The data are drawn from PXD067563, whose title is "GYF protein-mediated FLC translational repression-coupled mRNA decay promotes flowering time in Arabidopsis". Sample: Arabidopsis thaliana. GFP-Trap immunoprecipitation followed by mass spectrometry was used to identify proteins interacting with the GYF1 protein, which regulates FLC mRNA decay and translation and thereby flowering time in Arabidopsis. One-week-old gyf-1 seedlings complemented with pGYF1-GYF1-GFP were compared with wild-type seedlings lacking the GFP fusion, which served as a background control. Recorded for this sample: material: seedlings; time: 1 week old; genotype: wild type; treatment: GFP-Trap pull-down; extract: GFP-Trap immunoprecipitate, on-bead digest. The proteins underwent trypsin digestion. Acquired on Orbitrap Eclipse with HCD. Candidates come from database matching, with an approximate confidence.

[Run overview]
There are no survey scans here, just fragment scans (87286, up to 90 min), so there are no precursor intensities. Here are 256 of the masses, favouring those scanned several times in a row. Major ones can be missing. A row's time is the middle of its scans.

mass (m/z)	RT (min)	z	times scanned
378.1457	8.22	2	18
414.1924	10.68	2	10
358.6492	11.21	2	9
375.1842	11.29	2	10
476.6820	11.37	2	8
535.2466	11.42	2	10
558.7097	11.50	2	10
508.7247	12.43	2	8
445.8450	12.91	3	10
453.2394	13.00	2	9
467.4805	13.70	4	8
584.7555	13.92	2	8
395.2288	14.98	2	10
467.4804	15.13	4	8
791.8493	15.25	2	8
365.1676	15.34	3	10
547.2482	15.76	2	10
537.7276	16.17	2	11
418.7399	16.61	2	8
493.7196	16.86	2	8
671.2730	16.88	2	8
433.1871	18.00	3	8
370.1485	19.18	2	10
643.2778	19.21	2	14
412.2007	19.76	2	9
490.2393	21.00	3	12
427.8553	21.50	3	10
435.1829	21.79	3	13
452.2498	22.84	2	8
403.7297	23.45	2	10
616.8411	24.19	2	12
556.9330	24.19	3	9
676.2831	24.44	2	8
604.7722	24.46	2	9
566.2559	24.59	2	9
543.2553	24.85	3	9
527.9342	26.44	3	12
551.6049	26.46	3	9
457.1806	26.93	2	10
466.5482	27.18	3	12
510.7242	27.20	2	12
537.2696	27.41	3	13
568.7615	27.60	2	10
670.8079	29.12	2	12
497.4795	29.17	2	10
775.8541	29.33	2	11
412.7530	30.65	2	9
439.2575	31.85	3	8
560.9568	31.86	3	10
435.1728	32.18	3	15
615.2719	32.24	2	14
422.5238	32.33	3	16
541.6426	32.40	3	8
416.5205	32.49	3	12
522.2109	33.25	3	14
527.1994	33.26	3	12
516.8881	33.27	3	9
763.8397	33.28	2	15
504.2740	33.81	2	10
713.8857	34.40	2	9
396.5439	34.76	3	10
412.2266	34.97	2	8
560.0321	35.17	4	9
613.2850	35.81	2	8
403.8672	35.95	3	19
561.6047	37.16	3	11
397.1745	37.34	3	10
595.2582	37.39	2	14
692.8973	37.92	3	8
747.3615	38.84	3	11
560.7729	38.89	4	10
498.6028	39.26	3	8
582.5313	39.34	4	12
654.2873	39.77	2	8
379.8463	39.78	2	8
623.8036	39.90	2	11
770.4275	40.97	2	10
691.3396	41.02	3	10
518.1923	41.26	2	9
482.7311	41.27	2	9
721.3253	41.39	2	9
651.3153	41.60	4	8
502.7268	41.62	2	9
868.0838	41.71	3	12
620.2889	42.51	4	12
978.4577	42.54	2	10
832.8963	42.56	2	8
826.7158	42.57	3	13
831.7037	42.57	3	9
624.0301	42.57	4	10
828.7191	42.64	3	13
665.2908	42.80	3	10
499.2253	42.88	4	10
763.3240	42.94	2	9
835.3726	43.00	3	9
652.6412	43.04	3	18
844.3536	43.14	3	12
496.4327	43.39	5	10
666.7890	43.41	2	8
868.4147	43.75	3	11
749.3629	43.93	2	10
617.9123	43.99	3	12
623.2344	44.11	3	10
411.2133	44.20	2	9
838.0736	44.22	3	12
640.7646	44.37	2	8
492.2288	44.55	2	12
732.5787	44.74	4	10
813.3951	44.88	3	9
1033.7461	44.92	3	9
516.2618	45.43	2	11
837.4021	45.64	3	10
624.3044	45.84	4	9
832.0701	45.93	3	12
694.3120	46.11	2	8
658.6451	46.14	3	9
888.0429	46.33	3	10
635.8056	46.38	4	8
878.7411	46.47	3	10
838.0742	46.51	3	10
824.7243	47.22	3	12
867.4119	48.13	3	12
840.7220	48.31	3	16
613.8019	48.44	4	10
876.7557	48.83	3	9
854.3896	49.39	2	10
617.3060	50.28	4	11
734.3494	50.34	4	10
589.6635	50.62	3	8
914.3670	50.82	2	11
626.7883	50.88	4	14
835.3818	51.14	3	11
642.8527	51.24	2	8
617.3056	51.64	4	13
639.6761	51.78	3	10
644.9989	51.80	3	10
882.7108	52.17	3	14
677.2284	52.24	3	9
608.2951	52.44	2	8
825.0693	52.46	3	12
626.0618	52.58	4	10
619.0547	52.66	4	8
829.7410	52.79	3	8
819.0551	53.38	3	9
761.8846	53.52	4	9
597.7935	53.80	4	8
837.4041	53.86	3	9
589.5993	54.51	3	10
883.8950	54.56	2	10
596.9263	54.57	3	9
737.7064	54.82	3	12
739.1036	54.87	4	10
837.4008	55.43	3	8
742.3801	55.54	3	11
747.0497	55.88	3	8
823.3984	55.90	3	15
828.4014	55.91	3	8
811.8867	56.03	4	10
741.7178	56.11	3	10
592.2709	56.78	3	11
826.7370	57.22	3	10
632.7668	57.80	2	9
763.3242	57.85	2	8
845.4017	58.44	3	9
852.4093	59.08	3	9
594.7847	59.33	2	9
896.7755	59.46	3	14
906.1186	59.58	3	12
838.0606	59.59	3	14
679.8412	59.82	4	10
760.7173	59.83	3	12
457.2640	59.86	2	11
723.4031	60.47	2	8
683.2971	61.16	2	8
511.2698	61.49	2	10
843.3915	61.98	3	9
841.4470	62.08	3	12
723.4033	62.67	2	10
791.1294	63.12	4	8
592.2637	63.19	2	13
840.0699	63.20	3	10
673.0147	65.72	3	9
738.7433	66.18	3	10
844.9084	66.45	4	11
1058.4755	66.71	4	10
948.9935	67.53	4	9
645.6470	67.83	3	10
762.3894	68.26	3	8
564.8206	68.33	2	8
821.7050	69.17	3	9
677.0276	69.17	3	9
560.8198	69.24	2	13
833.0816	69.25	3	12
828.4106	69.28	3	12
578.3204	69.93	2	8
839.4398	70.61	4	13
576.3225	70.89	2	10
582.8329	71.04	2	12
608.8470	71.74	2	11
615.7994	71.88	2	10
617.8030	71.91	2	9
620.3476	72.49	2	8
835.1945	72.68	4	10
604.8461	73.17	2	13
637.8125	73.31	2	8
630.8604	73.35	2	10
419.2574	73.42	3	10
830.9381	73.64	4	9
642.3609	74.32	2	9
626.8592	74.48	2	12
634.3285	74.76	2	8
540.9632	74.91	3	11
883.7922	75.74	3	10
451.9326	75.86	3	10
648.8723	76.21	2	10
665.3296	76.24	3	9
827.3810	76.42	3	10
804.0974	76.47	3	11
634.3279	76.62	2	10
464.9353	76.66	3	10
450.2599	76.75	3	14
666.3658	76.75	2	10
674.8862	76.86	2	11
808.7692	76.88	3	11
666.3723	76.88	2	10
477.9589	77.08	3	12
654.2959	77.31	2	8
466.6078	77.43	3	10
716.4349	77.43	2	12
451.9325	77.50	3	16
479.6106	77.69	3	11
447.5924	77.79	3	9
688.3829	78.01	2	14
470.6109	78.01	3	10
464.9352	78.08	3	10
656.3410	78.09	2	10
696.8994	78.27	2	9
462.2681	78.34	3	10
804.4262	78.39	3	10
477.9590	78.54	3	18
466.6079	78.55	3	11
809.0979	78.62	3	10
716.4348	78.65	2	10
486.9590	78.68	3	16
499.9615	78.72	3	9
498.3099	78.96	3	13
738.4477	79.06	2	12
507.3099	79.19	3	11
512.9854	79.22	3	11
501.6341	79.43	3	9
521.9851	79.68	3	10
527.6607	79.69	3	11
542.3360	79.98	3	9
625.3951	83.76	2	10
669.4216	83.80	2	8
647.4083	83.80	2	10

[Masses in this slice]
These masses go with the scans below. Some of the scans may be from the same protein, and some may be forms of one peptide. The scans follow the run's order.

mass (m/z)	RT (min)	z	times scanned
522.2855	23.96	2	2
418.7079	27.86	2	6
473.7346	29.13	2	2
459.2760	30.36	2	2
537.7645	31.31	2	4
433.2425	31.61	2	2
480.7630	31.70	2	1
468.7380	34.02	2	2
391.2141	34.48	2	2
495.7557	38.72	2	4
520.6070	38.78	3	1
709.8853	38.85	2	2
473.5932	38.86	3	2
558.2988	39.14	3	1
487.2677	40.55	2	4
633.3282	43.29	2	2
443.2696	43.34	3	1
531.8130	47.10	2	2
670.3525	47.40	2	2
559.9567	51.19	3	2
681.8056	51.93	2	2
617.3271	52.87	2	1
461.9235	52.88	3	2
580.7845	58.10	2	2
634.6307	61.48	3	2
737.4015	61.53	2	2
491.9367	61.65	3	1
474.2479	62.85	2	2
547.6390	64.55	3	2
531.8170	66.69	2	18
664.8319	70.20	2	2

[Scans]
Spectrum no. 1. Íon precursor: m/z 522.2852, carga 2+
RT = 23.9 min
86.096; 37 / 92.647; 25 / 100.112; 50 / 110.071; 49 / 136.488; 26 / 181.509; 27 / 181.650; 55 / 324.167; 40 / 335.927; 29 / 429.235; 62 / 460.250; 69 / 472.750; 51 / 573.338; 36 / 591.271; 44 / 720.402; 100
Fragment ions:
- y4, 460.25
- y5, 573.34
- y6, 720.40
- y7(2+), 429.24
- y8(2+), 472.75
- b3, 324.17
- imm L/I, 86.10
- imm H, 110.07
Possible sequences:
  VSHFLPTSR | secure, 99%
From: Ethanolamine-phosphate cytidylyltransferase (PECT1, Q9ZVI9)

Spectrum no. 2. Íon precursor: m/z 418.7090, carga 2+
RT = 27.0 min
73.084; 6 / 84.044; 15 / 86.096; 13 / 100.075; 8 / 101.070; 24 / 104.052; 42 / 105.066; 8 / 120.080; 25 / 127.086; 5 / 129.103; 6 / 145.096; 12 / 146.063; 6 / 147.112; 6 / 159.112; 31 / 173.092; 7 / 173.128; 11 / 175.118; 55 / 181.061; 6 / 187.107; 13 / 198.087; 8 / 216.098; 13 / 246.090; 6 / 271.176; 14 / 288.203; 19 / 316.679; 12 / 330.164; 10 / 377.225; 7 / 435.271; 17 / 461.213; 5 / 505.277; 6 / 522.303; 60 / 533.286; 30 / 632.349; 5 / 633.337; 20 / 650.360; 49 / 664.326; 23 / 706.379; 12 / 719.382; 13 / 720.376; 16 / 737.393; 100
Fragment ions:
- y1, 175.12
- y2, 288.20
- y4, 533.29
- y5, 664.33
- b2, 173.09
- y2-NH3, 271.18
- a2, 145.10
- imm L/I, 86.10
- imm M, 104.05
Possible sequences:
  ATMNMLR | favoured, 65%
From: Large ribosomal subunit protein uL30y (RPL7B, P60040), if the peptide is right
Probably mixed in: VSQSFLR (2+, m/z 418.73): b2 187.11, y3 435.27, y4 522.30, y5 650.36, y6 737.39

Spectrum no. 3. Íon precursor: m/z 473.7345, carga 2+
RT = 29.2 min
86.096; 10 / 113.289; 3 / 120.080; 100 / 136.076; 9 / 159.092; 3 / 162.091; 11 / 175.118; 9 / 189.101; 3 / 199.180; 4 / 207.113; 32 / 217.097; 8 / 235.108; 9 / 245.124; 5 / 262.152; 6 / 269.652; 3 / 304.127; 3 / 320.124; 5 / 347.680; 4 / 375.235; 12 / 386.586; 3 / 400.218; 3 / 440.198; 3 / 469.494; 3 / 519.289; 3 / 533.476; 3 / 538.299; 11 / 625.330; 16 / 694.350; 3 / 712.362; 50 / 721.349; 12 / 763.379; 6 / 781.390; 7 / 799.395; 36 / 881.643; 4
Fragment ions:
- y1, 175.12
- y2, 262.15
- y3, 375.24
- y4, 538.30
- y4(2+), 269.65
- y5, 625.33
- y6, 712.36
- y7, 799.40
- b2, 235.11
- y2-NH3, 245.12
- y6-H2O, 694.35
- y6-H2O(2+), 347.68
- y7-H2O, 781.39
- b2-H2O, 217.10
- b3-H2O, 304.13
- a2, 207.11
- imm L/I, 86.10
- imm F, 120.08
- imm Y, 136.08
Possible sequences:
  FSSSYLSR | secure, 99%
From: Keratin, type I cytoskeletal 9 (KRT9, P35527, Homo sapiens) (or a close relative), a common contaminant

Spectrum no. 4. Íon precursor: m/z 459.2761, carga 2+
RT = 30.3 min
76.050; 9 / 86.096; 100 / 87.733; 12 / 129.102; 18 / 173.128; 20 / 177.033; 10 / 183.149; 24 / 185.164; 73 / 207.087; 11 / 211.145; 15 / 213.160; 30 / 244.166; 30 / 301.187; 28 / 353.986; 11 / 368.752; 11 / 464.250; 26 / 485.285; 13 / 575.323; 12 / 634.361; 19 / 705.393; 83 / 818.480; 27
Fragment ions:
- y2, 244.17
- y3, 301.19
- y4, 464.25
- y6, 634.36
- y7, 705.39
- y8, 818.48
- b2, 213.16
- y1-H2O, 129.10
- a2, 185.16
- imm L/I, 86.10
Possible sequences:
  VLAAVYGPK | secure, 99%
From: Exosome complex exonuclease RRP46 homolog (RRP46, Q9LX74)

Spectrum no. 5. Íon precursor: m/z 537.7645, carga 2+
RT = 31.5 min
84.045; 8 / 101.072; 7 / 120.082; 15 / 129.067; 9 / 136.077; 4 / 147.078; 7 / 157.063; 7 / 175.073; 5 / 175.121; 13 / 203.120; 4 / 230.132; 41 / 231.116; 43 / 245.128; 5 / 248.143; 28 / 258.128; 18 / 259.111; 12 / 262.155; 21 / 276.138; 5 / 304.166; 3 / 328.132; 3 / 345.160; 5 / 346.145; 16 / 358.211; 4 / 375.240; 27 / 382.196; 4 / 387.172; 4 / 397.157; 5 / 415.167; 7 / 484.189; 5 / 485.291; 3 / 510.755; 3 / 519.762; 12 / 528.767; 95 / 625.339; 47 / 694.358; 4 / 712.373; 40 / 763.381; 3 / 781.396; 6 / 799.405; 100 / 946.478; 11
Relative to scan 3, this peptide measures about 128.06 Da heavier. The peaks in common include scan 3's y1, y2, y3, y5, y6 and y7.
Fragment ions:
- y1, 175.12
- y2, 262.16
- y3, 375.24
- y5, 625.34
- y6, 712.37
- y7, 799.41
- y8, 946.48
- b2, 276.14
- y2-NH3, 245.13
- y3-NH3, 358.21
- y5-H2O(2+), 304.17
- y6-H2O, 694.36
- y7-H2O, 781.40
- b2-H2O, 258.13
- b2-NH3, 259.11
- b3-H2O, 345.16
- b3-NH3, 346.15
- a1, 101.07
- a2, 248.14
- p-H2O(2+), 528.77
- SS-CO internal, 147.08
- SS-H2O internal, 157.06
- SS internal, 175.07
- imm Q-NH3, 84.05
- imm F, 120.08
- imm Y, 136.08
Possible sequences:
  QFSSSYLSR | secure, 99%
From: Keratin, type I cytoskeletal 9 (KRT9, P35527, Homo sapiens) (or a close relative), a common contaminant

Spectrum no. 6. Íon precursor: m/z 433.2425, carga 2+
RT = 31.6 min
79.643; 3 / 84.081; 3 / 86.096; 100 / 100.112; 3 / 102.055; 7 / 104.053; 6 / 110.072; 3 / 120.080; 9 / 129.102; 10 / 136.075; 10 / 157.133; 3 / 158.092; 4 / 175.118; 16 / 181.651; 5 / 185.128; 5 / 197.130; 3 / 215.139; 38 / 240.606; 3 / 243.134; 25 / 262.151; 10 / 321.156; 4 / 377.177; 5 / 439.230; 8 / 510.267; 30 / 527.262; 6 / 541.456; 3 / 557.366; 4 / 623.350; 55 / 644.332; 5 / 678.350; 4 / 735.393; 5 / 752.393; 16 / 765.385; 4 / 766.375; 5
Fragment ions:
- y1, 175.12
- y2, 262.15
- y4, 510.27
- y5, 623.35
- y6, 752.39
- b2, 243.13
- y1-NH3, 158.09
- a2, 215.14
- imm L/I, 86.10
- imm E, 102.06
- imm F, 120.08
Possible sequences:
  IELTFSR | probable, 90%
  IELSFTR | outside chance, 5%
From: Inositol hexakisphosphate and diphosphoinositol-pentakisphosphate kinase VIP1 (VIP1, F4J8C6) (or a close relative)

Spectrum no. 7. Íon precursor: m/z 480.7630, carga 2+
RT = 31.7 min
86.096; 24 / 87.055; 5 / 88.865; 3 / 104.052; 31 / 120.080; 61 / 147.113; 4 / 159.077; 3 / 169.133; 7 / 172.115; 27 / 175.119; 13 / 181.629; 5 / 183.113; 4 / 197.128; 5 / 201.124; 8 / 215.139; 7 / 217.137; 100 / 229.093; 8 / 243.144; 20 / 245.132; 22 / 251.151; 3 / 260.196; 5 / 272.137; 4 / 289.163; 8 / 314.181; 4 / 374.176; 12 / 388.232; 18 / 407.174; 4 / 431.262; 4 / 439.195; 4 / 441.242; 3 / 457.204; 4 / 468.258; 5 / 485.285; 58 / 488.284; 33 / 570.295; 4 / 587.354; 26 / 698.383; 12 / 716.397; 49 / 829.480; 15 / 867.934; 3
Fragment ions:
- y1, 147.11
- y2, 260.20
- y4, 431.26
- y5, 488.28
- y6, 587.35
- y7, 716.40
- y8, 829.48
- b2, 245.13
- b3, 374.18
- y7-H2O, 698.38
- a2, 217.14
- GGN internal, 229.09
- imm L/I, 86.10
- imm N, 87.06
- imm M, 104.05
Possible sequences:
  MLEVGGNIK | secure, 99%
From: Carotenoid 9,10(9',10')-cleavage dioxygenase 1 (CCD1, O65572)

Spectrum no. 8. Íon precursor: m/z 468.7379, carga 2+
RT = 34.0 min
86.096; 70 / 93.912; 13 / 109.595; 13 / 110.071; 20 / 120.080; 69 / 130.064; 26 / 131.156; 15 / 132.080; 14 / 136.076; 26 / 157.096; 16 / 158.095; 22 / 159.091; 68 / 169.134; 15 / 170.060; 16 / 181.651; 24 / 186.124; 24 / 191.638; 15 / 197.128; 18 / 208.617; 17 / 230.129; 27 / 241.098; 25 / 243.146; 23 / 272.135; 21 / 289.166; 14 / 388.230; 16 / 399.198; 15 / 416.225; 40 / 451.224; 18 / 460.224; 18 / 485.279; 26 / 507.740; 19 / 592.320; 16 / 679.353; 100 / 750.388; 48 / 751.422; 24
Fragment ions:
- y4, 388.23
- y6, 592.32
- y7, 679.35
- y8, 750.39
- y1-NH3, 158.10
- y3-NH3, 272.14
- a2, 230.13
- p-NH3(2+), 460.22
- VG internal, 157.10
- imm F, 120.08
- imm W, 159.09
Possible sequences:
  WASGFVGGR | secure, 99%
From: UDP-glucose:glycoprotein glucosyltransferase (UGGT, Q0WL80)

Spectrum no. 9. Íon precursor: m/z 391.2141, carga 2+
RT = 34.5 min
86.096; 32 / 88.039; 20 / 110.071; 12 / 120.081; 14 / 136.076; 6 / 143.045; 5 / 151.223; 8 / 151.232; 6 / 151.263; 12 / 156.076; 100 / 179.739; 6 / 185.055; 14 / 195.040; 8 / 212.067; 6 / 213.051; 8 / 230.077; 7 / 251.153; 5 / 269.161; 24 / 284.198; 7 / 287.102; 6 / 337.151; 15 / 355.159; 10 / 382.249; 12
Fragment ions: nothing assigned
Possible sequences: none found

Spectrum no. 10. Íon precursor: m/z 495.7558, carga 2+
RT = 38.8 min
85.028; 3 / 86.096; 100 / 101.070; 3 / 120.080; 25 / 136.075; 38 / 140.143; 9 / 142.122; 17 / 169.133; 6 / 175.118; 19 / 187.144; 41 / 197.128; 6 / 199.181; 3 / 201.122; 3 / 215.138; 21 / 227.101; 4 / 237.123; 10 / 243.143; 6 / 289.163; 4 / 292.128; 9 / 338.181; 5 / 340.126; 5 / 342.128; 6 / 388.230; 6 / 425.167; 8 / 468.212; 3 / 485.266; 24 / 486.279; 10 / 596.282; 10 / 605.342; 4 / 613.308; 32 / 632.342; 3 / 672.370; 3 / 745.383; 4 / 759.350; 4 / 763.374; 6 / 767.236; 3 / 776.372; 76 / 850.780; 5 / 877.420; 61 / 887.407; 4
Fragment ions:
- y1, 175.12
- y2, 338.18
- y4, 613.31
- y5, 776.37
- y6, 877.42
- b2, 215.14
- y4-NH3, 596.28
- y5-NH3, 759.35
- b2-H2O, 197.13
- a2, 187.14
- YQ internal, 292.13
- imm L/I, 86.10
- imm Q, 101.07
- imm F, 120.08
- imm Y, 136.08
Possible sequences:
  ITYQFYR | secure, 99%
From: Photosystem I reaction center subunit II-1, chloroplastic (psaD1, Q9S7H1) (or a close relative)

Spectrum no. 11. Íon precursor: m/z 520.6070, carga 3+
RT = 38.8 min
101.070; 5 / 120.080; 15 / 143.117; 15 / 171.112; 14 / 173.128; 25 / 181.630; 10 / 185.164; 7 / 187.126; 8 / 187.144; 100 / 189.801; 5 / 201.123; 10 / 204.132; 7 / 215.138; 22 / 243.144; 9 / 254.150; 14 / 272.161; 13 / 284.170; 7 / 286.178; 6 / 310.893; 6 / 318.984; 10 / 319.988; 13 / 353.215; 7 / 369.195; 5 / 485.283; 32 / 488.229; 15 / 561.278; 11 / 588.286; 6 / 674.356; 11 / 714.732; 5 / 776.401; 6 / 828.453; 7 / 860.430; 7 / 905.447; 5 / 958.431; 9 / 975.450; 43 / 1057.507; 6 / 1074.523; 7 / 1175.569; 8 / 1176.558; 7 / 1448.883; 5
Fragment ions:
- y2, 284.17
- y4, 561.28
- y5, 674.36
- y7, 860.43
- y8, 975.45
- y8(2+), 488.23
- y9, 1074.52
- y10, 1175.57
- y10(2+), 588.29
- b2, 215.14
- b3, 286.18
- y8-NH3, 958.43
- y9-NH3, 1057.51
- a2, 187.14
- AV-CO internal, 143.12
- AV internal, 171.11
- VT-CO internal, 173.13
- VT internal, 201.12
- AVT-H2O internal, 254.15
- AVT internal, 272.16
Possible sequences:
  TIAVTVN(+0.98)GEIYNHK | secure, 99%
From: Asparagine synthetase [glutamine-hydrolyzing] 3 (ASN3, Q9LFU1)

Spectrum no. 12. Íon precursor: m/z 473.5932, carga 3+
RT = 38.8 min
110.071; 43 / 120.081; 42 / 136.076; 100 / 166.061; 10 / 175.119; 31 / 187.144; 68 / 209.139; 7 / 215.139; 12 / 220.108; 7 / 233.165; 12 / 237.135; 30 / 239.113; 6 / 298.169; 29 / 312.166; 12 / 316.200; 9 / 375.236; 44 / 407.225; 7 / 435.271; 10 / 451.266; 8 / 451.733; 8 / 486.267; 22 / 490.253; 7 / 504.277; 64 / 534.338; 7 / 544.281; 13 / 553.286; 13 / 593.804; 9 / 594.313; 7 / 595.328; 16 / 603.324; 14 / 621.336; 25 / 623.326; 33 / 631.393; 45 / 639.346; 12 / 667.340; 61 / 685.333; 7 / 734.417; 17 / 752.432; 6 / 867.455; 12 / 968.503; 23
Fragment ions:
- y1, 175.12
- y3, 375.24
- y4, 504.28
- y5, 667.34
- y7, 867.46
- y8, 968.50
- y9(2+), 553.29
- b2, 215.14
- b4, 451.27
- b6, 639.35
- b7, 752.43
- y4-H2O, 486.27
- y9-H2O(2+), 544.28
- b6-H2O, 621.34
- b7-H2O, 734.42
- a2, 187.14
- VH-CO internal, 209.14
- VH internal, 237.14
- HT internal, 239.11
- imm H, 110.07
- imm Y, 136.08
Possible sequences:
  TIVHTSIYESLR | secure, 99%
From: Flavin-containing monooxygenase FMO GS-OX1 (FMOGS-OX1, Q9SS04)
Probably mixed in: RLESHYPVLFR (3+, m/z 472.93): y3 435.27, y4 534.34, b5 623.33, y5 631.39

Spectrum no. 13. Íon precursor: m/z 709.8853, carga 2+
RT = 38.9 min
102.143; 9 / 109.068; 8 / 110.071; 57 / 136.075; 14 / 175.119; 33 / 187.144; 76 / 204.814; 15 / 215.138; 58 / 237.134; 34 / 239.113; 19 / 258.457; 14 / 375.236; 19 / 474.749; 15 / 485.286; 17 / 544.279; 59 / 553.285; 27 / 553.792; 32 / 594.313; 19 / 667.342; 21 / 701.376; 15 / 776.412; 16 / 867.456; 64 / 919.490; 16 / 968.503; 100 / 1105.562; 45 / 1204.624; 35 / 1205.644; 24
Same neutral mass as scan 12, at another charge and at about the same time. The peaks in common include scan 12's b2, y1, y3, y5, y7, y8 and y9(2+).
Fragment ions:
- y1, 175.12
- y3, 375.24
- y5, 667.34
- y7, 867.46
- y8, 968.50
- y9, 1105.56
- y9(2+), 553.29
- y10, 1204.62
- b2, 215.14
- y9-H2O(2+), 544.28
- a2, 187.14
- p-NH3(2+), 701.38
- VH internal, 237.13
- HT internal, 239.11
- imm H, 110.07
- imm Y, 136.08
- y9(2+) M+1, 553.79
Possible sequences:
  TIVHTSIYESLR | secure, 99%
From: Flavin-containing monooxygenase FMO GS-OX1 (FMOGS-OX1, Q9SS04)

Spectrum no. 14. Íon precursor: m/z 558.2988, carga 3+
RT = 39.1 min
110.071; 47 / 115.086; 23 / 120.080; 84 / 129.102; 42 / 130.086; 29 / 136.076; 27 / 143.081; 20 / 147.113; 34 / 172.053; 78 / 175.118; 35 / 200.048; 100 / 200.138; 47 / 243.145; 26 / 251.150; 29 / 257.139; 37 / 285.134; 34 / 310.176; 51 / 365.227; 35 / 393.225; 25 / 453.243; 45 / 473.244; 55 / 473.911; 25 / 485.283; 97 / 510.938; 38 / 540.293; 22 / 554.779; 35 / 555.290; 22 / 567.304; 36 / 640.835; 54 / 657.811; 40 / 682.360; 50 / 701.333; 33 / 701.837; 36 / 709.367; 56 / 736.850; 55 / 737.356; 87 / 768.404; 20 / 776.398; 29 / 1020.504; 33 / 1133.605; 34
Fragment ions:
- y1, 147.11
- y2, 310.18
- y8(2+), 453.24
- y9, 1020.50
- y10, 1133.61
- y10(2+), 567.30
- y11(2+), 640.84
- y12(2+), 709.37
- y12(3+), 473.24
- y13(3+), 510.94
- b2, 143.08
- b4, 393.23
- b5, 540.29
- b7, 768.40
- b13(2+), 682.36
- y1-H2O, 129.10
- y1-NH3, 130.09
- a2, 115.09
- a4, 365.23
- LH internal, 251.15
- HF-CO internal, 257.14
- HF internal, 285.13
- imm H, 110.07
- imm F, 120.08
- imm Y, 136.08
Possible sequences:
  AALHFIDAAARPEYK | secure, 99%
From: Calcium-transporting ATPase 4, plasma membrane-type (ACA4, O22218)

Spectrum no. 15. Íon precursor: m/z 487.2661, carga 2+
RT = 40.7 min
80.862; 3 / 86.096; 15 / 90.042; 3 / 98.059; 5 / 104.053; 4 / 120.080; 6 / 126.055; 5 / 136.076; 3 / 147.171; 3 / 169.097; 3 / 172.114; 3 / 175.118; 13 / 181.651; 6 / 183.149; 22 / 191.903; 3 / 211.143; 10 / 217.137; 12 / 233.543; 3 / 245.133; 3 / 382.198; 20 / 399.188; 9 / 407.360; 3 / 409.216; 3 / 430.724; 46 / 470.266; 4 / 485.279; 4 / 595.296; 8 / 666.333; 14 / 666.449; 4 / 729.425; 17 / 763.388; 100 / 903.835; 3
Fragment ions:
- y1, 175.12
- y3, 409.22
- y4, 595.30
- y5, 666.33
- y6, 763.39
- y6(2+), 382.20
- y7(2+), 430.72
- b2, 211.14
- a2, 183.15
- PA internal, 169.10
- imm L/I, 86.10
- imm Y, 136.08
Possible sequences:
  LPPAWAYR | secure, 99%
From: Selenoprotein O (AXX17_At5g12450, A0A178U9F5)

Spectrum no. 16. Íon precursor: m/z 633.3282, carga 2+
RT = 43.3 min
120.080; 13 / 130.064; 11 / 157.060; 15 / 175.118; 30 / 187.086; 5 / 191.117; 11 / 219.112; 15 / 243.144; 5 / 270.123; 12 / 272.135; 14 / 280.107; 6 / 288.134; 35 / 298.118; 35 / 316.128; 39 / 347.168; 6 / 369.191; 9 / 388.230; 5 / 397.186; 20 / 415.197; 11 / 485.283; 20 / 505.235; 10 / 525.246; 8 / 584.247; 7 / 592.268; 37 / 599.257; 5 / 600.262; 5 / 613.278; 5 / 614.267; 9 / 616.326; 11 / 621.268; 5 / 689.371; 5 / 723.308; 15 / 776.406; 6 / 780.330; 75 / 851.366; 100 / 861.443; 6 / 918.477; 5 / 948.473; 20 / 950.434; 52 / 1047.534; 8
Fragment ions:
- y1, 175.12
- y3, 347.17
- y8, 861.44
- y9, 948.47
- y10, 1047.53
- b2, 219.11
- y2-H2O, 272.14
- a2, 191.12
- imm F, 120.08
Possible sequences:
  AFVSSNLSLGDR | probable, 90%
From: Eukaryotic translation initiation factor 3 subunit F (TIF3F1, O04202)

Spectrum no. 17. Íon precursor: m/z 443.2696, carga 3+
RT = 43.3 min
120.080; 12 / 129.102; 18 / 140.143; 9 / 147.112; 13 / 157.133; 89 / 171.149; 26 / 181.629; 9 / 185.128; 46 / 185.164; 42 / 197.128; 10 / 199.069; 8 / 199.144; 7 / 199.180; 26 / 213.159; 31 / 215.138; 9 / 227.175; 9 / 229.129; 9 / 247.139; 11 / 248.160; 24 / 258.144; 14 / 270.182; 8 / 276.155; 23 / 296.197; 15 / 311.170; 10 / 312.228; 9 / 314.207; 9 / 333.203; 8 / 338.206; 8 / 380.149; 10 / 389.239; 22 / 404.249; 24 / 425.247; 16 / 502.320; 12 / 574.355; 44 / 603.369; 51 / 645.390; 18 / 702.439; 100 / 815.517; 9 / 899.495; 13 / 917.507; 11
Fragment ions:
- y1, 147.11
- y2, 248.16
- y4, 404.25
- y6, 574.36
- y7, 645.39
- y11, 917.51
- b2, 213.16
- b3, 312.23
- y1-H2O, 129.10
- y11-H2O, 899.50
- a2, 185.16
- GVT internal, 258.14
- LGV internal, 270.18
Possible sequences:
  IVVVGAGSAGLGVTK | secure, 99%
From: NAD-dependent malic enzyme 2, mitochondrial (NAD-ME2, Q8L7K9)
Probably mixed in: ALVTLIEK (2+, m/z 443.78): b2 185.13, y2 276.16, y3 389.24, y4 502.32, y5 603.37, y6 702.44, y7 815.52

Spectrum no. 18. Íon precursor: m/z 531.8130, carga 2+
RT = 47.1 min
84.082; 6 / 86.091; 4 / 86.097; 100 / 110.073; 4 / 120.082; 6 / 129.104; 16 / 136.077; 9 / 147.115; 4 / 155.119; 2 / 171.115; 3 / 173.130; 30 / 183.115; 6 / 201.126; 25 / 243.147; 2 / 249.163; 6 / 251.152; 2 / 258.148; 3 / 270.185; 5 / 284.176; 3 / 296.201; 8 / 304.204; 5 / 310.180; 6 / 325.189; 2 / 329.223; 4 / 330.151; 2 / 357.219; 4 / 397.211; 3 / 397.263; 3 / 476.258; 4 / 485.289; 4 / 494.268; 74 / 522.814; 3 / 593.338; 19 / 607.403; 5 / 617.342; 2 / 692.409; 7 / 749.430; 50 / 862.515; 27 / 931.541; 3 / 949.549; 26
Fragment ions:
- y1, 147.12
- y2, 310.18
- y3, 397.21
- y4, 494.27
- y5, 593.34
- y6, 692.41
- y7, 749.43
- y8, 862.52
- y9, 949.55
- b2, 201.13
- y1-H2O, 129.10
- y4-H2O, 476.26
- y9-H2O, 931.54
- b2-H2O, 183.12
- b3-H2O, 296.20
- a2, 173.13
- p-H2O(2+), 522.81
- LG internal, 171.12
- SLG internal, 258.15
- LGV internal, 270.19
- SLGV internal, 357.22
- imm K-NH3, 84.08
- imm L/I, 86.10
- imm Y, 136.08
Possible sequences:
  ISLGVVPSYK | secure, 99%
From: Carbamoyl phosphate synthase arginine-specific large chain, chloroplastic (CARB, Q42601)

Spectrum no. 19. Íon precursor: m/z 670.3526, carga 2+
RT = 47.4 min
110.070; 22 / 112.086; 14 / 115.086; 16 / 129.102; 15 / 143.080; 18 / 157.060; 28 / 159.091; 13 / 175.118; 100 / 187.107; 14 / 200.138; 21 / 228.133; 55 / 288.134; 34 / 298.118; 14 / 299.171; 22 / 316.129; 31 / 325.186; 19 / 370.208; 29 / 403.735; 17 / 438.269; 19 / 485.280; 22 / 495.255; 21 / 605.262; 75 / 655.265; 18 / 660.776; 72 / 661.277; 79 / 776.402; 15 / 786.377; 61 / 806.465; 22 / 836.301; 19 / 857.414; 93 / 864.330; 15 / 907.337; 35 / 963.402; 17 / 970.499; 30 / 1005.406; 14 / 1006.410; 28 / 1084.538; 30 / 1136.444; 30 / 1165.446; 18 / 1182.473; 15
Fragment ions:
- y4, 495.26
- y6, 786.38
- y7, 857.41
- y8, 970.50
- y9, 1084.54
- b2, 143.08
- b4, 370.21
- y1-H2O, 129.10
- a2, 115.09
- ALN internal, 299.17
Possible sequences:
  AALNLAYQNFSK | secure, 99%
From: Leucine--tRNA ligase, cytoplasmic (At1g09620, F4I116)

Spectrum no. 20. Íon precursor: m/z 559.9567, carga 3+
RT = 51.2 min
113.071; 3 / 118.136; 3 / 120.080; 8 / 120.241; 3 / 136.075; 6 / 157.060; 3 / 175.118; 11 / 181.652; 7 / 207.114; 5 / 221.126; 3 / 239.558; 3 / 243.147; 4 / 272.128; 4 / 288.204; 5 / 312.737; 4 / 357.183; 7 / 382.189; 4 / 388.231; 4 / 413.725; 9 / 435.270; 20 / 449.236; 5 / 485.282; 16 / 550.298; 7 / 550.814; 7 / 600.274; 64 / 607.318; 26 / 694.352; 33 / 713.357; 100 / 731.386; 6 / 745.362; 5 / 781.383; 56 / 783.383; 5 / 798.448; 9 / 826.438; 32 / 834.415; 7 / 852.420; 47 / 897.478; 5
Fragment ions:
- y1, 175.12
- y2, 288.20
- y3, 435.27
- y4, 550.30
- y5, 607.32
- y6, 694.35
- y7, 781.38
- y8, 852.42
- b6, 600.27
- b7, 713.36
- b7(2+), 357.18
- b8, 826.44
- b8(2+), 413.73
- b9, 897.48
- y7-H2O(2+), 382.19
- y8-H2O, 834.42
- a8, 798.45
- imm F, 120.08
Possible sequences:
  RPSSGDLLASSGDFLR | secure, 99%
From: Protein TRANSPARENT TESTA GLABRA 1 (TTG1, Q9XGN1)

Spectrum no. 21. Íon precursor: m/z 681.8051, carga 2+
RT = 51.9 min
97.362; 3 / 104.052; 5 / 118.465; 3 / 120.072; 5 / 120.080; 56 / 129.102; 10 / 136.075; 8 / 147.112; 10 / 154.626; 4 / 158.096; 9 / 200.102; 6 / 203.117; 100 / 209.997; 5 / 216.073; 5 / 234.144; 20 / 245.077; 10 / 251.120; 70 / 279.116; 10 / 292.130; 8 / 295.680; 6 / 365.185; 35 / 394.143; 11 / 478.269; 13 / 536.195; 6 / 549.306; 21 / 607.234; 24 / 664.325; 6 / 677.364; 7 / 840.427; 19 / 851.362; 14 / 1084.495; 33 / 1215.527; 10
Fragment ions:
- y1, 147.11
- y2, 234.14
- y3, 365.19
- y4, 478.27
- y5, 549.31
- y6, 677.36
- y7, 840.43
- y9, 1084.50
- y10, 1215.53
- b2, 279.12
- b3, 394.14
- y1-H2O, 129.10
- a2, 251.12
- QA internal, 200.10
- DE internal, 245.08
- YQ internal, 292.13
- DEYQ internal, 536.20
- imm M, 104.05
- imm F, 120.08
- imm Y, 136.08
Possible sequences:
  FMDEYQAIMSK | secure, 99%
From: Selenoprotein O (AXX17_At5g12450, A0A178U9F5)

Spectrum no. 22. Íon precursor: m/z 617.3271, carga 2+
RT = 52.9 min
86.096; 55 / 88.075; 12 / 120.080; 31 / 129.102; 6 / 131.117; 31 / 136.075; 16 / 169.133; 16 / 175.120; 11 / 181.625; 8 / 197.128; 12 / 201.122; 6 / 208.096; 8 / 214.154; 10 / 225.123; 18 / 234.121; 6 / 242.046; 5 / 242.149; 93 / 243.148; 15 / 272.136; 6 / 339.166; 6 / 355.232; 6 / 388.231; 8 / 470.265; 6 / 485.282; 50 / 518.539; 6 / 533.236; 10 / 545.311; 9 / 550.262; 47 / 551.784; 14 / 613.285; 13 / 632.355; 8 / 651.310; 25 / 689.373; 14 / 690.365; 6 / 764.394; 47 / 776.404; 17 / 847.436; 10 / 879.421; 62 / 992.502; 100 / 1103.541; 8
Fragment ions:
- y4, 550.26
- y5, 651.31
- y6, 764.39
- y7, 879.42
- y8, 992.50
- b2, 242.15
- b3, 355.23
- b4, 470.27
- y2-H2O, 272.14
- y4-NH3, 533.24
- y9-NH3, 1103.54
- y9-H2O(2+), 551.78
- b2-NH3, 225.12
- a2, 214.15
- imm L/I, 86.10
- imm Y, 136.08
Possible sequences:
  LQIDLTPYRD | secure, 99%
From: 2-dehydro-3-deoxyphosphooctonate aldolase 1 (KDSA1, Q9AV97)

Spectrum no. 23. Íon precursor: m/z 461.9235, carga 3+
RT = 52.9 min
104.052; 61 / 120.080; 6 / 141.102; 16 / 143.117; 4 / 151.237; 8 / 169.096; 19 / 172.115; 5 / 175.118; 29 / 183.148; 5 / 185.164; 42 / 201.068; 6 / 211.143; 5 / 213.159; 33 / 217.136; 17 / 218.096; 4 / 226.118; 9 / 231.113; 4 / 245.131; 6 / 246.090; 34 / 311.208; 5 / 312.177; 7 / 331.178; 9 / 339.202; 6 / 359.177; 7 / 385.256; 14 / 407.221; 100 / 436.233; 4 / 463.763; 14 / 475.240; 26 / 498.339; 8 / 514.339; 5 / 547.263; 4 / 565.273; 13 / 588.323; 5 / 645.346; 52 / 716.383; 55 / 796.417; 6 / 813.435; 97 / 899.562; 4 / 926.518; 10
Fragment ions:
- y1, 175.12
- y2, 312.18
- y3, 475.24
- y4, 588.32
- y5, 645.35
- y6, 716.38
- y7, 813.44
- y7(2+), 407.22
- y8, 926.52
- y8(2+), 463.76
- b3, 246.09
- b4, 359.18
- a3, 218.10
- a4, 331.18
- PA-CO internal, 141.10
- PA internal, 169.10
- LP-CO internal, 183.15
- IV-CO internal, 185.16
- LP internal, 211.14
- IV internal, 213.16
- MI-CO internal, 217.14
- PAG internal, 226.12
- MI internal, 245.13
- LPAG internal, 339.20
- imm M, 104.05
Possible sequences:
  GGMIVLPAGIYHR | secure, 99%
From: Acireductone dioxygenase 3 (ARD3, Q8W108) (or a close relative)

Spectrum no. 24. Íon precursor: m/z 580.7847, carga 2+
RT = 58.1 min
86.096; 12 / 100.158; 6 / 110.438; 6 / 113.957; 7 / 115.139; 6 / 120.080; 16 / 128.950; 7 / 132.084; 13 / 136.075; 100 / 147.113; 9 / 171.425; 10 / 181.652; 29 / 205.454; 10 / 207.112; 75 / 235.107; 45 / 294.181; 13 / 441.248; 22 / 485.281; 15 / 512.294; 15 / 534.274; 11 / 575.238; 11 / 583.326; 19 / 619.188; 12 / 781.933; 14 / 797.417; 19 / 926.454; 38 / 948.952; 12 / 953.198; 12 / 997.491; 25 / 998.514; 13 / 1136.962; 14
Fragment ions:
- y1, 147.11
- y2, 294.18
- y3, 441.25
- y5, 583.33
- y7, 797.42
- y8, 926.45
- y9, 997.49
- b2, 235.11
- a2, 207.11
- imm F, 120.08
- imm Y, 136.08
Possible sequences:
  YAEDVAAFFK | secure, 99%
From: L-ascorbate peroxidase T, chloroplastic (APXT, Q42593)

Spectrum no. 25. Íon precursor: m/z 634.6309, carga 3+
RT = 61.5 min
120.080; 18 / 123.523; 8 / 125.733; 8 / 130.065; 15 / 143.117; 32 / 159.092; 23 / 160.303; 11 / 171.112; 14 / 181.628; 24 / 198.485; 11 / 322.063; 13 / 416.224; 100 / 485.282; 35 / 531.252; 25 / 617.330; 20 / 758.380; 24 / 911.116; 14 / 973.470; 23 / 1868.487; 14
Fragment ions:
- y4, 416.22
- y5, 531.25
- y7, 758.38
- y9, 973.47
- b2, 171.11
- a2, 143.12
- imm W, 159.09
Possible sequences:
  AVEWDAAWSQNLDPSGR | probable, 90%
From: Asparagine synthetase [glutamine-hydrolyzing] 3 (ASN3, Q9LFU1)

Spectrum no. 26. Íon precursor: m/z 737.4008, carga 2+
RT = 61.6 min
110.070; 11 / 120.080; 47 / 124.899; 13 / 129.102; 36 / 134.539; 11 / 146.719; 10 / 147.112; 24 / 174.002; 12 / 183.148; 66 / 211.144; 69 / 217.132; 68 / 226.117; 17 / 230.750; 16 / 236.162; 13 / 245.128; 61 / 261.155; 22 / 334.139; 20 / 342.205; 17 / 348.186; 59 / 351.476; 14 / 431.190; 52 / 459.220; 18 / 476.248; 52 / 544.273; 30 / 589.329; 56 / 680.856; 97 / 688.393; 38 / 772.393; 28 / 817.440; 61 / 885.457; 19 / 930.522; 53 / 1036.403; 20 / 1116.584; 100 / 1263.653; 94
Fragment ions:
- y1, 147.11
- y2, 261.16
- y3, 348.19
- y4, 476.25
- y5, 589.33
- y6, 688.39
- y7, 817.44
- y8, 930.52
- y10, 1116.58
- y11, 1263.65
- y12(2+), 680.86
- b2, 211.14
- b5, 544.27
- y1-H2O, 129.10
- y4-NH3, 459.22
- a2, 183.15
- PF-CO internal, 217.13
- PF internal, 245.13
- FGE internal, 334.14
- PFGE internal, 431.19
- imm F, 120.08
Possible sequences:
  LPFGEIEVLQSNK | secure, 99%
From: Leucine--tRNA ligase, cytoplasmic (At1g09620, F4I116)

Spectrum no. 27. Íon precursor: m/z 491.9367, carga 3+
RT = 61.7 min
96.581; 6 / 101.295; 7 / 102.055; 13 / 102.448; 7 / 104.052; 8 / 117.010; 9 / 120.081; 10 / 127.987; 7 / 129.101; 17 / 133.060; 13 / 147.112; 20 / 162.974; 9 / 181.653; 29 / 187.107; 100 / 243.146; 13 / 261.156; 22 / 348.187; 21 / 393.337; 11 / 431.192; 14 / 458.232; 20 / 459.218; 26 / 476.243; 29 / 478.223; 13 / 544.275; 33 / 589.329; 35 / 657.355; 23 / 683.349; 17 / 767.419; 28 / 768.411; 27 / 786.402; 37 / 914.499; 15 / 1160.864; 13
Same neutral mass as scan 26, at another charge and at about the same time. Shared peaks include that scan's b5, y1, y2, y3, y4 and y5.
Fragment ions:
- y1, 147.11
- y2, 261.16
- y3, 348.19
- y4, 476.24
- y5, 589.33
- b5, 544.28
- b6, 657.36
- b7, 786.40
- y1-H2O, 129.10
- y2-H2O, 243.15
- y4-H2O, 458.23
- y4-NH3, 459.22
- PFGE internal, 431.19
- imm E, 102.06
- imm F, 120.08
Possible sequences:
  LPFGEIEVLQSNK | secure, 99%
From: Leucine--tRNA ligase, cytoplasmic (At1g09620, F4I116)

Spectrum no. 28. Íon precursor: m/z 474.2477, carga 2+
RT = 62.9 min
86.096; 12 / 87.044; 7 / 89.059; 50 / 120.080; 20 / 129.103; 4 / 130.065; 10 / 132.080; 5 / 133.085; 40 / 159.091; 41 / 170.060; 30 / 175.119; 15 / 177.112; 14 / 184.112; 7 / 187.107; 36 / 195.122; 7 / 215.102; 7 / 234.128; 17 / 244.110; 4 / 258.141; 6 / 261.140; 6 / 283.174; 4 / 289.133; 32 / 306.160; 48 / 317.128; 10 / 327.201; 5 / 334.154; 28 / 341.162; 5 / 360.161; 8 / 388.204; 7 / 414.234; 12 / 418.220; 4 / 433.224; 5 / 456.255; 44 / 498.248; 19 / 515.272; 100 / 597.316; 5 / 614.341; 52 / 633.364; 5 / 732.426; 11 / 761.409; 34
Fragment ions:
- y1, 175.12
- y3, 418.22
- y4, 515.27
- y4(2+), 258.14
- y5, 614.34
- y6, 761.41
- b2, 334.15
- b3, 433.22
- y4-NH3, 498.25
- y5-NH3, 597.32
- a2, 306.16
- GW internal, 244.11
- PGW internal, 341.16
- imm F, 120.08
- imm W, 159.09
Possible sequences:
  WFVPGWR | secure, 99%
From: Tyrosine aminotransferase (TAT, Q9LVY1)

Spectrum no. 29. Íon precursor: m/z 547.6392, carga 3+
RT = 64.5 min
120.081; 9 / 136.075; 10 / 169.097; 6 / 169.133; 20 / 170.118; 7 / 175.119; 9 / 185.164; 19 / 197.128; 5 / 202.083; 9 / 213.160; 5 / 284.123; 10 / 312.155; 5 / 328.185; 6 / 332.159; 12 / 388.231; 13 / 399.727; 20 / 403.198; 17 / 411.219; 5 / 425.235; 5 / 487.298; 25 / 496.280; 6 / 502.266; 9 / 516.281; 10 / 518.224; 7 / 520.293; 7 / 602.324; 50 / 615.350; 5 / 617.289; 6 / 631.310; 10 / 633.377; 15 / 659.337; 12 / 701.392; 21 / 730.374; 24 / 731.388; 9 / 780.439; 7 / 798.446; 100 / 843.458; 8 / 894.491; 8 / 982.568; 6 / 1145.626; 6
Fragment ions:
- y1, 175.12
- y3, 388.23
- y4, 487.30
- y5, 602.32
- y6, 701.39
- y7, 798.45
- y7(2+), 399.73
- y9, 982.57
- y10, 1145.63
- b2, 213.16
- b3, 328.19
- b4, 425.24
- b5, 496.28
- b6, 659.34
- b7, 730.37
- b8, 843.46
- y7-H2O, 780.44
- y8-NH3, 894.49
- a2, 185.16
- PA internal, 169.10
- PV-CO internal, 169.13
- PV internal, 197.13
- DPA internal, 284.12
- PVD internal, 312.16
- PAY internal, 332.16
- PAYA internal, 403.20
- PAYAL internal, 516.28
- imm Y, 136.08
Possible sequences:
  VIDPAYALPVDVVNR | secure, 99%
From: Geranylgeranyl transferase type-2 subunit beta 1 (RGTB1, Q84J75)

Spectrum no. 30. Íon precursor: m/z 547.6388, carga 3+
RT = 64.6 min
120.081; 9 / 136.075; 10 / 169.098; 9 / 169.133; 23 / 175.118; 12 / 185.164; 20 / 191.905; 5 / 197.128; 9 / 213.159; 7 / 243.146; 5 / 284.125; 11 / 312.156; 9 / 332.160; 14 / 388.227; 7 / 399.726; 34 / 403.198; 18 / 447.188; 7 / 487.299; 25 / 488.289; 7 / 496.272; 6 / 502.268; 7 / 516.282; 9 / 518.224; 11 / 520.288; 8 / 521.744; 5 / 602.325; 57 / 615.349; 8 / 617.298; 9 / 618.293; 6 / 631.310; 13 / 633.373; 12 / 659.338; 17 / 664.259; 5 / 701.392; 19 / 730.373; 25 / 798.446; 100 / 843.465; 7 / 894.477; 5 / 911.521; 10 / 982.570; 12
Same precursor as scan 29 and at about the same time. Shared peaks include scan 29's y1, y3, y4, y5, y6, y7, y7(2+) and y9.
Fragment ions:
- y1, 175.12
- y3, 388.23
- y4, 487.30
- y5, 602.33
- y6, 701.39
- y7, 798.45
- y7(2+), 399.73
- y8, 911.52
- y9, 982.57
- b2, 213.16
- b5, 496.27
- b6, 659.34
- b7, 730.37
- b8, 843.47
- a2, 185.16
- PA internal, 169.10
- PV-CO internal, 169.13
- PV internal, 197.13
- DPA internal, 284.13
- PVD internal, 312.16
- PAY internal, 332.16
- PAYA internal, 403.20
- DPAY internal, 447.19
- PAYAL internal, 516.28
- imm Y, 136.08
Possible sequences:
  VIDPAYALPVDVVNR | secure, 99%
From: Geranylgeranyl transferase type-2 subunit beta 1 (RGTB1, Q84J75)

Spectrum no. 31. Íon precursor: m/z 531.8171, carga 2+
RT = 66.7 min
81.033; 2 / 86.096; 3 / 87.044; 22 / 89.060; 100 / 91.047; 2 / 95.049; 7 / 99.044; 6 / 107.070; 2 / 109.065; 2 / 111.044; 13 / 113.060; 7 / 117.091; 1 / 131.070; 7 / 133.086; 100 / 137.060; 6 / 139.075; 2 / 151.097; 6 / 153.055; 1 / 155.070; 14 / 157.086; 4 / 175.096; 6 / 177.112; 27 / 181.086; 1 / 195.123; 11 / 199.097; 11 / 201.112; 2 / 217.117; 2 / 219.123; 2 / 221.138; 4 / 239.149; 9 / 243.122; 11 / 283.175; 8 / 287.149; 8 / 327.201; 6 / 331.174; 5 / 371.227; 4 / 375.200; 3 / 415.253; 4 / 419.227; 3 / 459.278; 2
Fragment ions: nothing assigned
Possible sequences: not identified

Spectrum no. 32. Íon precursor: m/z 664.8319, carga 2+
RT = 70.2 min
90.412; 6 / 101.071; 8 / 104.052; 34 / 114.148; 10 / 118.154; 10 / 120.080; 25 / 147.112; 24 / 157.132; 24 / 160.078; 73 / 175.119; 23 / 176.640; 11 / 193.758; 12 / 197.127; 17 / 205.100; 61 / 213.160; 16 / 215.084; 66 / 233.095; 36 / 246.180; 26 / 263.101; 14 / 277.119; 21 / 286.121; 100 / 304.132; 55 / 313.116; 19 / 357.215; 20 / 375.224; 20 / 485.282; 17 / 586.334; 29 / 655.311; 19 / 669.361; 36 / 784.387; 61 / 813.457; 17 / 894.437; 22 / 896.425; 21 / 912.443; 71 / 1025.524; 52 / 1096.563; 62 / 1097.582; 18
Fragment ions:
- y1, 147.11
- y2, 246.18
- y3, 375.22
- y5, 669.36
- y6, 784.39
- y7, 912.44
- y8, 1025.52
- y9, 1096.56
- b2, 233.10
- b3, 304.13
- y3-H2O, 357.22
- y7-H2O, 894.44
- b2-H2O, 215.08
- b3-H2O, 286.12
- a2, 205.10
- DF internal, 263.10
- FE internal, 277.12
- imm Q, 101.07
- imm M, 104.05
- imm F, 120.08
Possible sequences:
  MTALQDFFEVK | secure, 99%
From: Carbamoyl phosphate synthase arginine-specific large chain, chloroplastic (CARB, Q42601)

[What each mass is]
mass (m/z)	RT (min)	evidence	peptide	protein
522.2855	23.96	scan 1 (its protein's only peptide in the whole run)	VSHFLPTSR	PECT1 (rests on one peptide)
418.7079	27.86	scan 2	ATMNMLR (uncertain)	RPL7B, if the peptide is right
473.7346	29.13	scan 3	FSSSYLSR	KRT9 of Homo sapiens (or a close relative), a contaminant
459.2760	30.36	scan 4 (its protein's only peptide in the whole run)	VLAAVYGPK	RRP46 (rests on one peptide)
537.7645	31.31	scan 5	QFSSSYLSR	KRT9 of Homo sapiens (or a close relative), a contaminant
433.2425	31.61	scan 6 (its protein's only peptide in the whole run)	IELTFSR	VIP1 (or a close relative) (rests on one peptide)
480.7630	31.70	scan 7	MLEVGGNIK	CCD1
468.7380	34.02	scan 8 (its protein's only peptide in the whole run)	WASGFVGGR	UGGT (rests on one peptide)
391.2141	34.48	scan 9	not assigned	-
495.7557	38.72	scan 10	ITYQFYR	psaD1 (or a close relative)
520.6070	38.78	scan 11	TIAVTVN(+0.98)GEIYNHK	ASN3
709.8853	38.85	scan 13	TIVHTSIYESLR	FMOGS-OX1
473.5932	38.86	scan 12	TIVHTSIYESLR	FMOGS-OX1
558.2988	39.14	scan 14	AALHFIDAAARPEYK	ACA4
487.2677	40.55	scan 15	LPPAWAYR	Selenoprotein O (A0A178U9F5)
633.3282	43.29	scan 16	AFVSSNLSLGDR	TIF3F1
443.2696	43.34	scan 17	IVVVGAGSAGLGVTK	NAD-ME2
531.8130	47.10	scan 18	ISLGVVPSYK	CARB
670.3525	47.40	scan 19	AALNLAYQNFSK	At1g09620
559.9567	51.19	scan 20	RPSSGDLLASSGDFLR	TTG1
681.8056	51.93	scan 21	FMDEYQAIMSK	Selenoprotein O (A0A178U9F5)
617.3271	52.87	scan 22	LQIDLTPYRD	KDSA1
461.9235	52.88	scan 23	GGMIVLPAGIYHR	ARD3 (or a close relative)
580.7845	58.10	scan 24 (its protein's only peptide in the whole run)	YAEDVAAFFK	APXT (rests on one peptide)
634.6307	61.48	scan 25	AVEWDAAWSQNLDPSGR	ASN3
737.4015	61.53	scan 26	LPFGEIEVLQSNK	At1g09620
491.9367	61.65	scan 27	LPFGEIEVLQSNK	At1g09620
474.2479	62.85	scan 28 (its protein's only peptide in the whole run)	WFVPGWR	TAT (rests on one peptide)
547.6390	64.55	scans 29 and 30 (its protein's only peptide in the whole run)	VIDPAYALPVDVVNR	RGTB1 (rests on one peptide)
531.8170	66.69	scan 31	not assigned	-
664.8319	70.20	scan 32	MTALQDFFEVK	CARB

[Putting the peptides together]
- Scans 3 and 5: 2 peptides of Keratin, type I cytoskeletal 9 (KRT9, P35527, Homo sapiens), a common contaminant. These scans cover residues 5-13 of its 623 residues.
- Scans 11 and 25: 2 peptides of Asparagine synthetase [glutamine-hydrolyzing] 3 (ASN3, Q9LFU1). These scans cover residues 69-82 and 528-544 of its 578 residues.
- Scans 15 and 21: 2 peptides of Selenoprotein O (AXX17_At5g12450, A0A178U9F5). These scans cover residues 463-473 and 616-623 of its 633 residues.
- Scans 18 and 32: 2 peptides of Carbamoyl phosphate synthase arginine-specific large chain, chloroplastic (CARB, Q42601). These scans cover residues 609-618 and 1170-1180 of its 1187 residues.
- Scans 19, 26 and 27: 2 peptides of Leucine--tRNA ligase, cytoplasmic (At1g09620, F4I116). These scans cover residues 334-345 and 1022-1034 of its 1091 residues.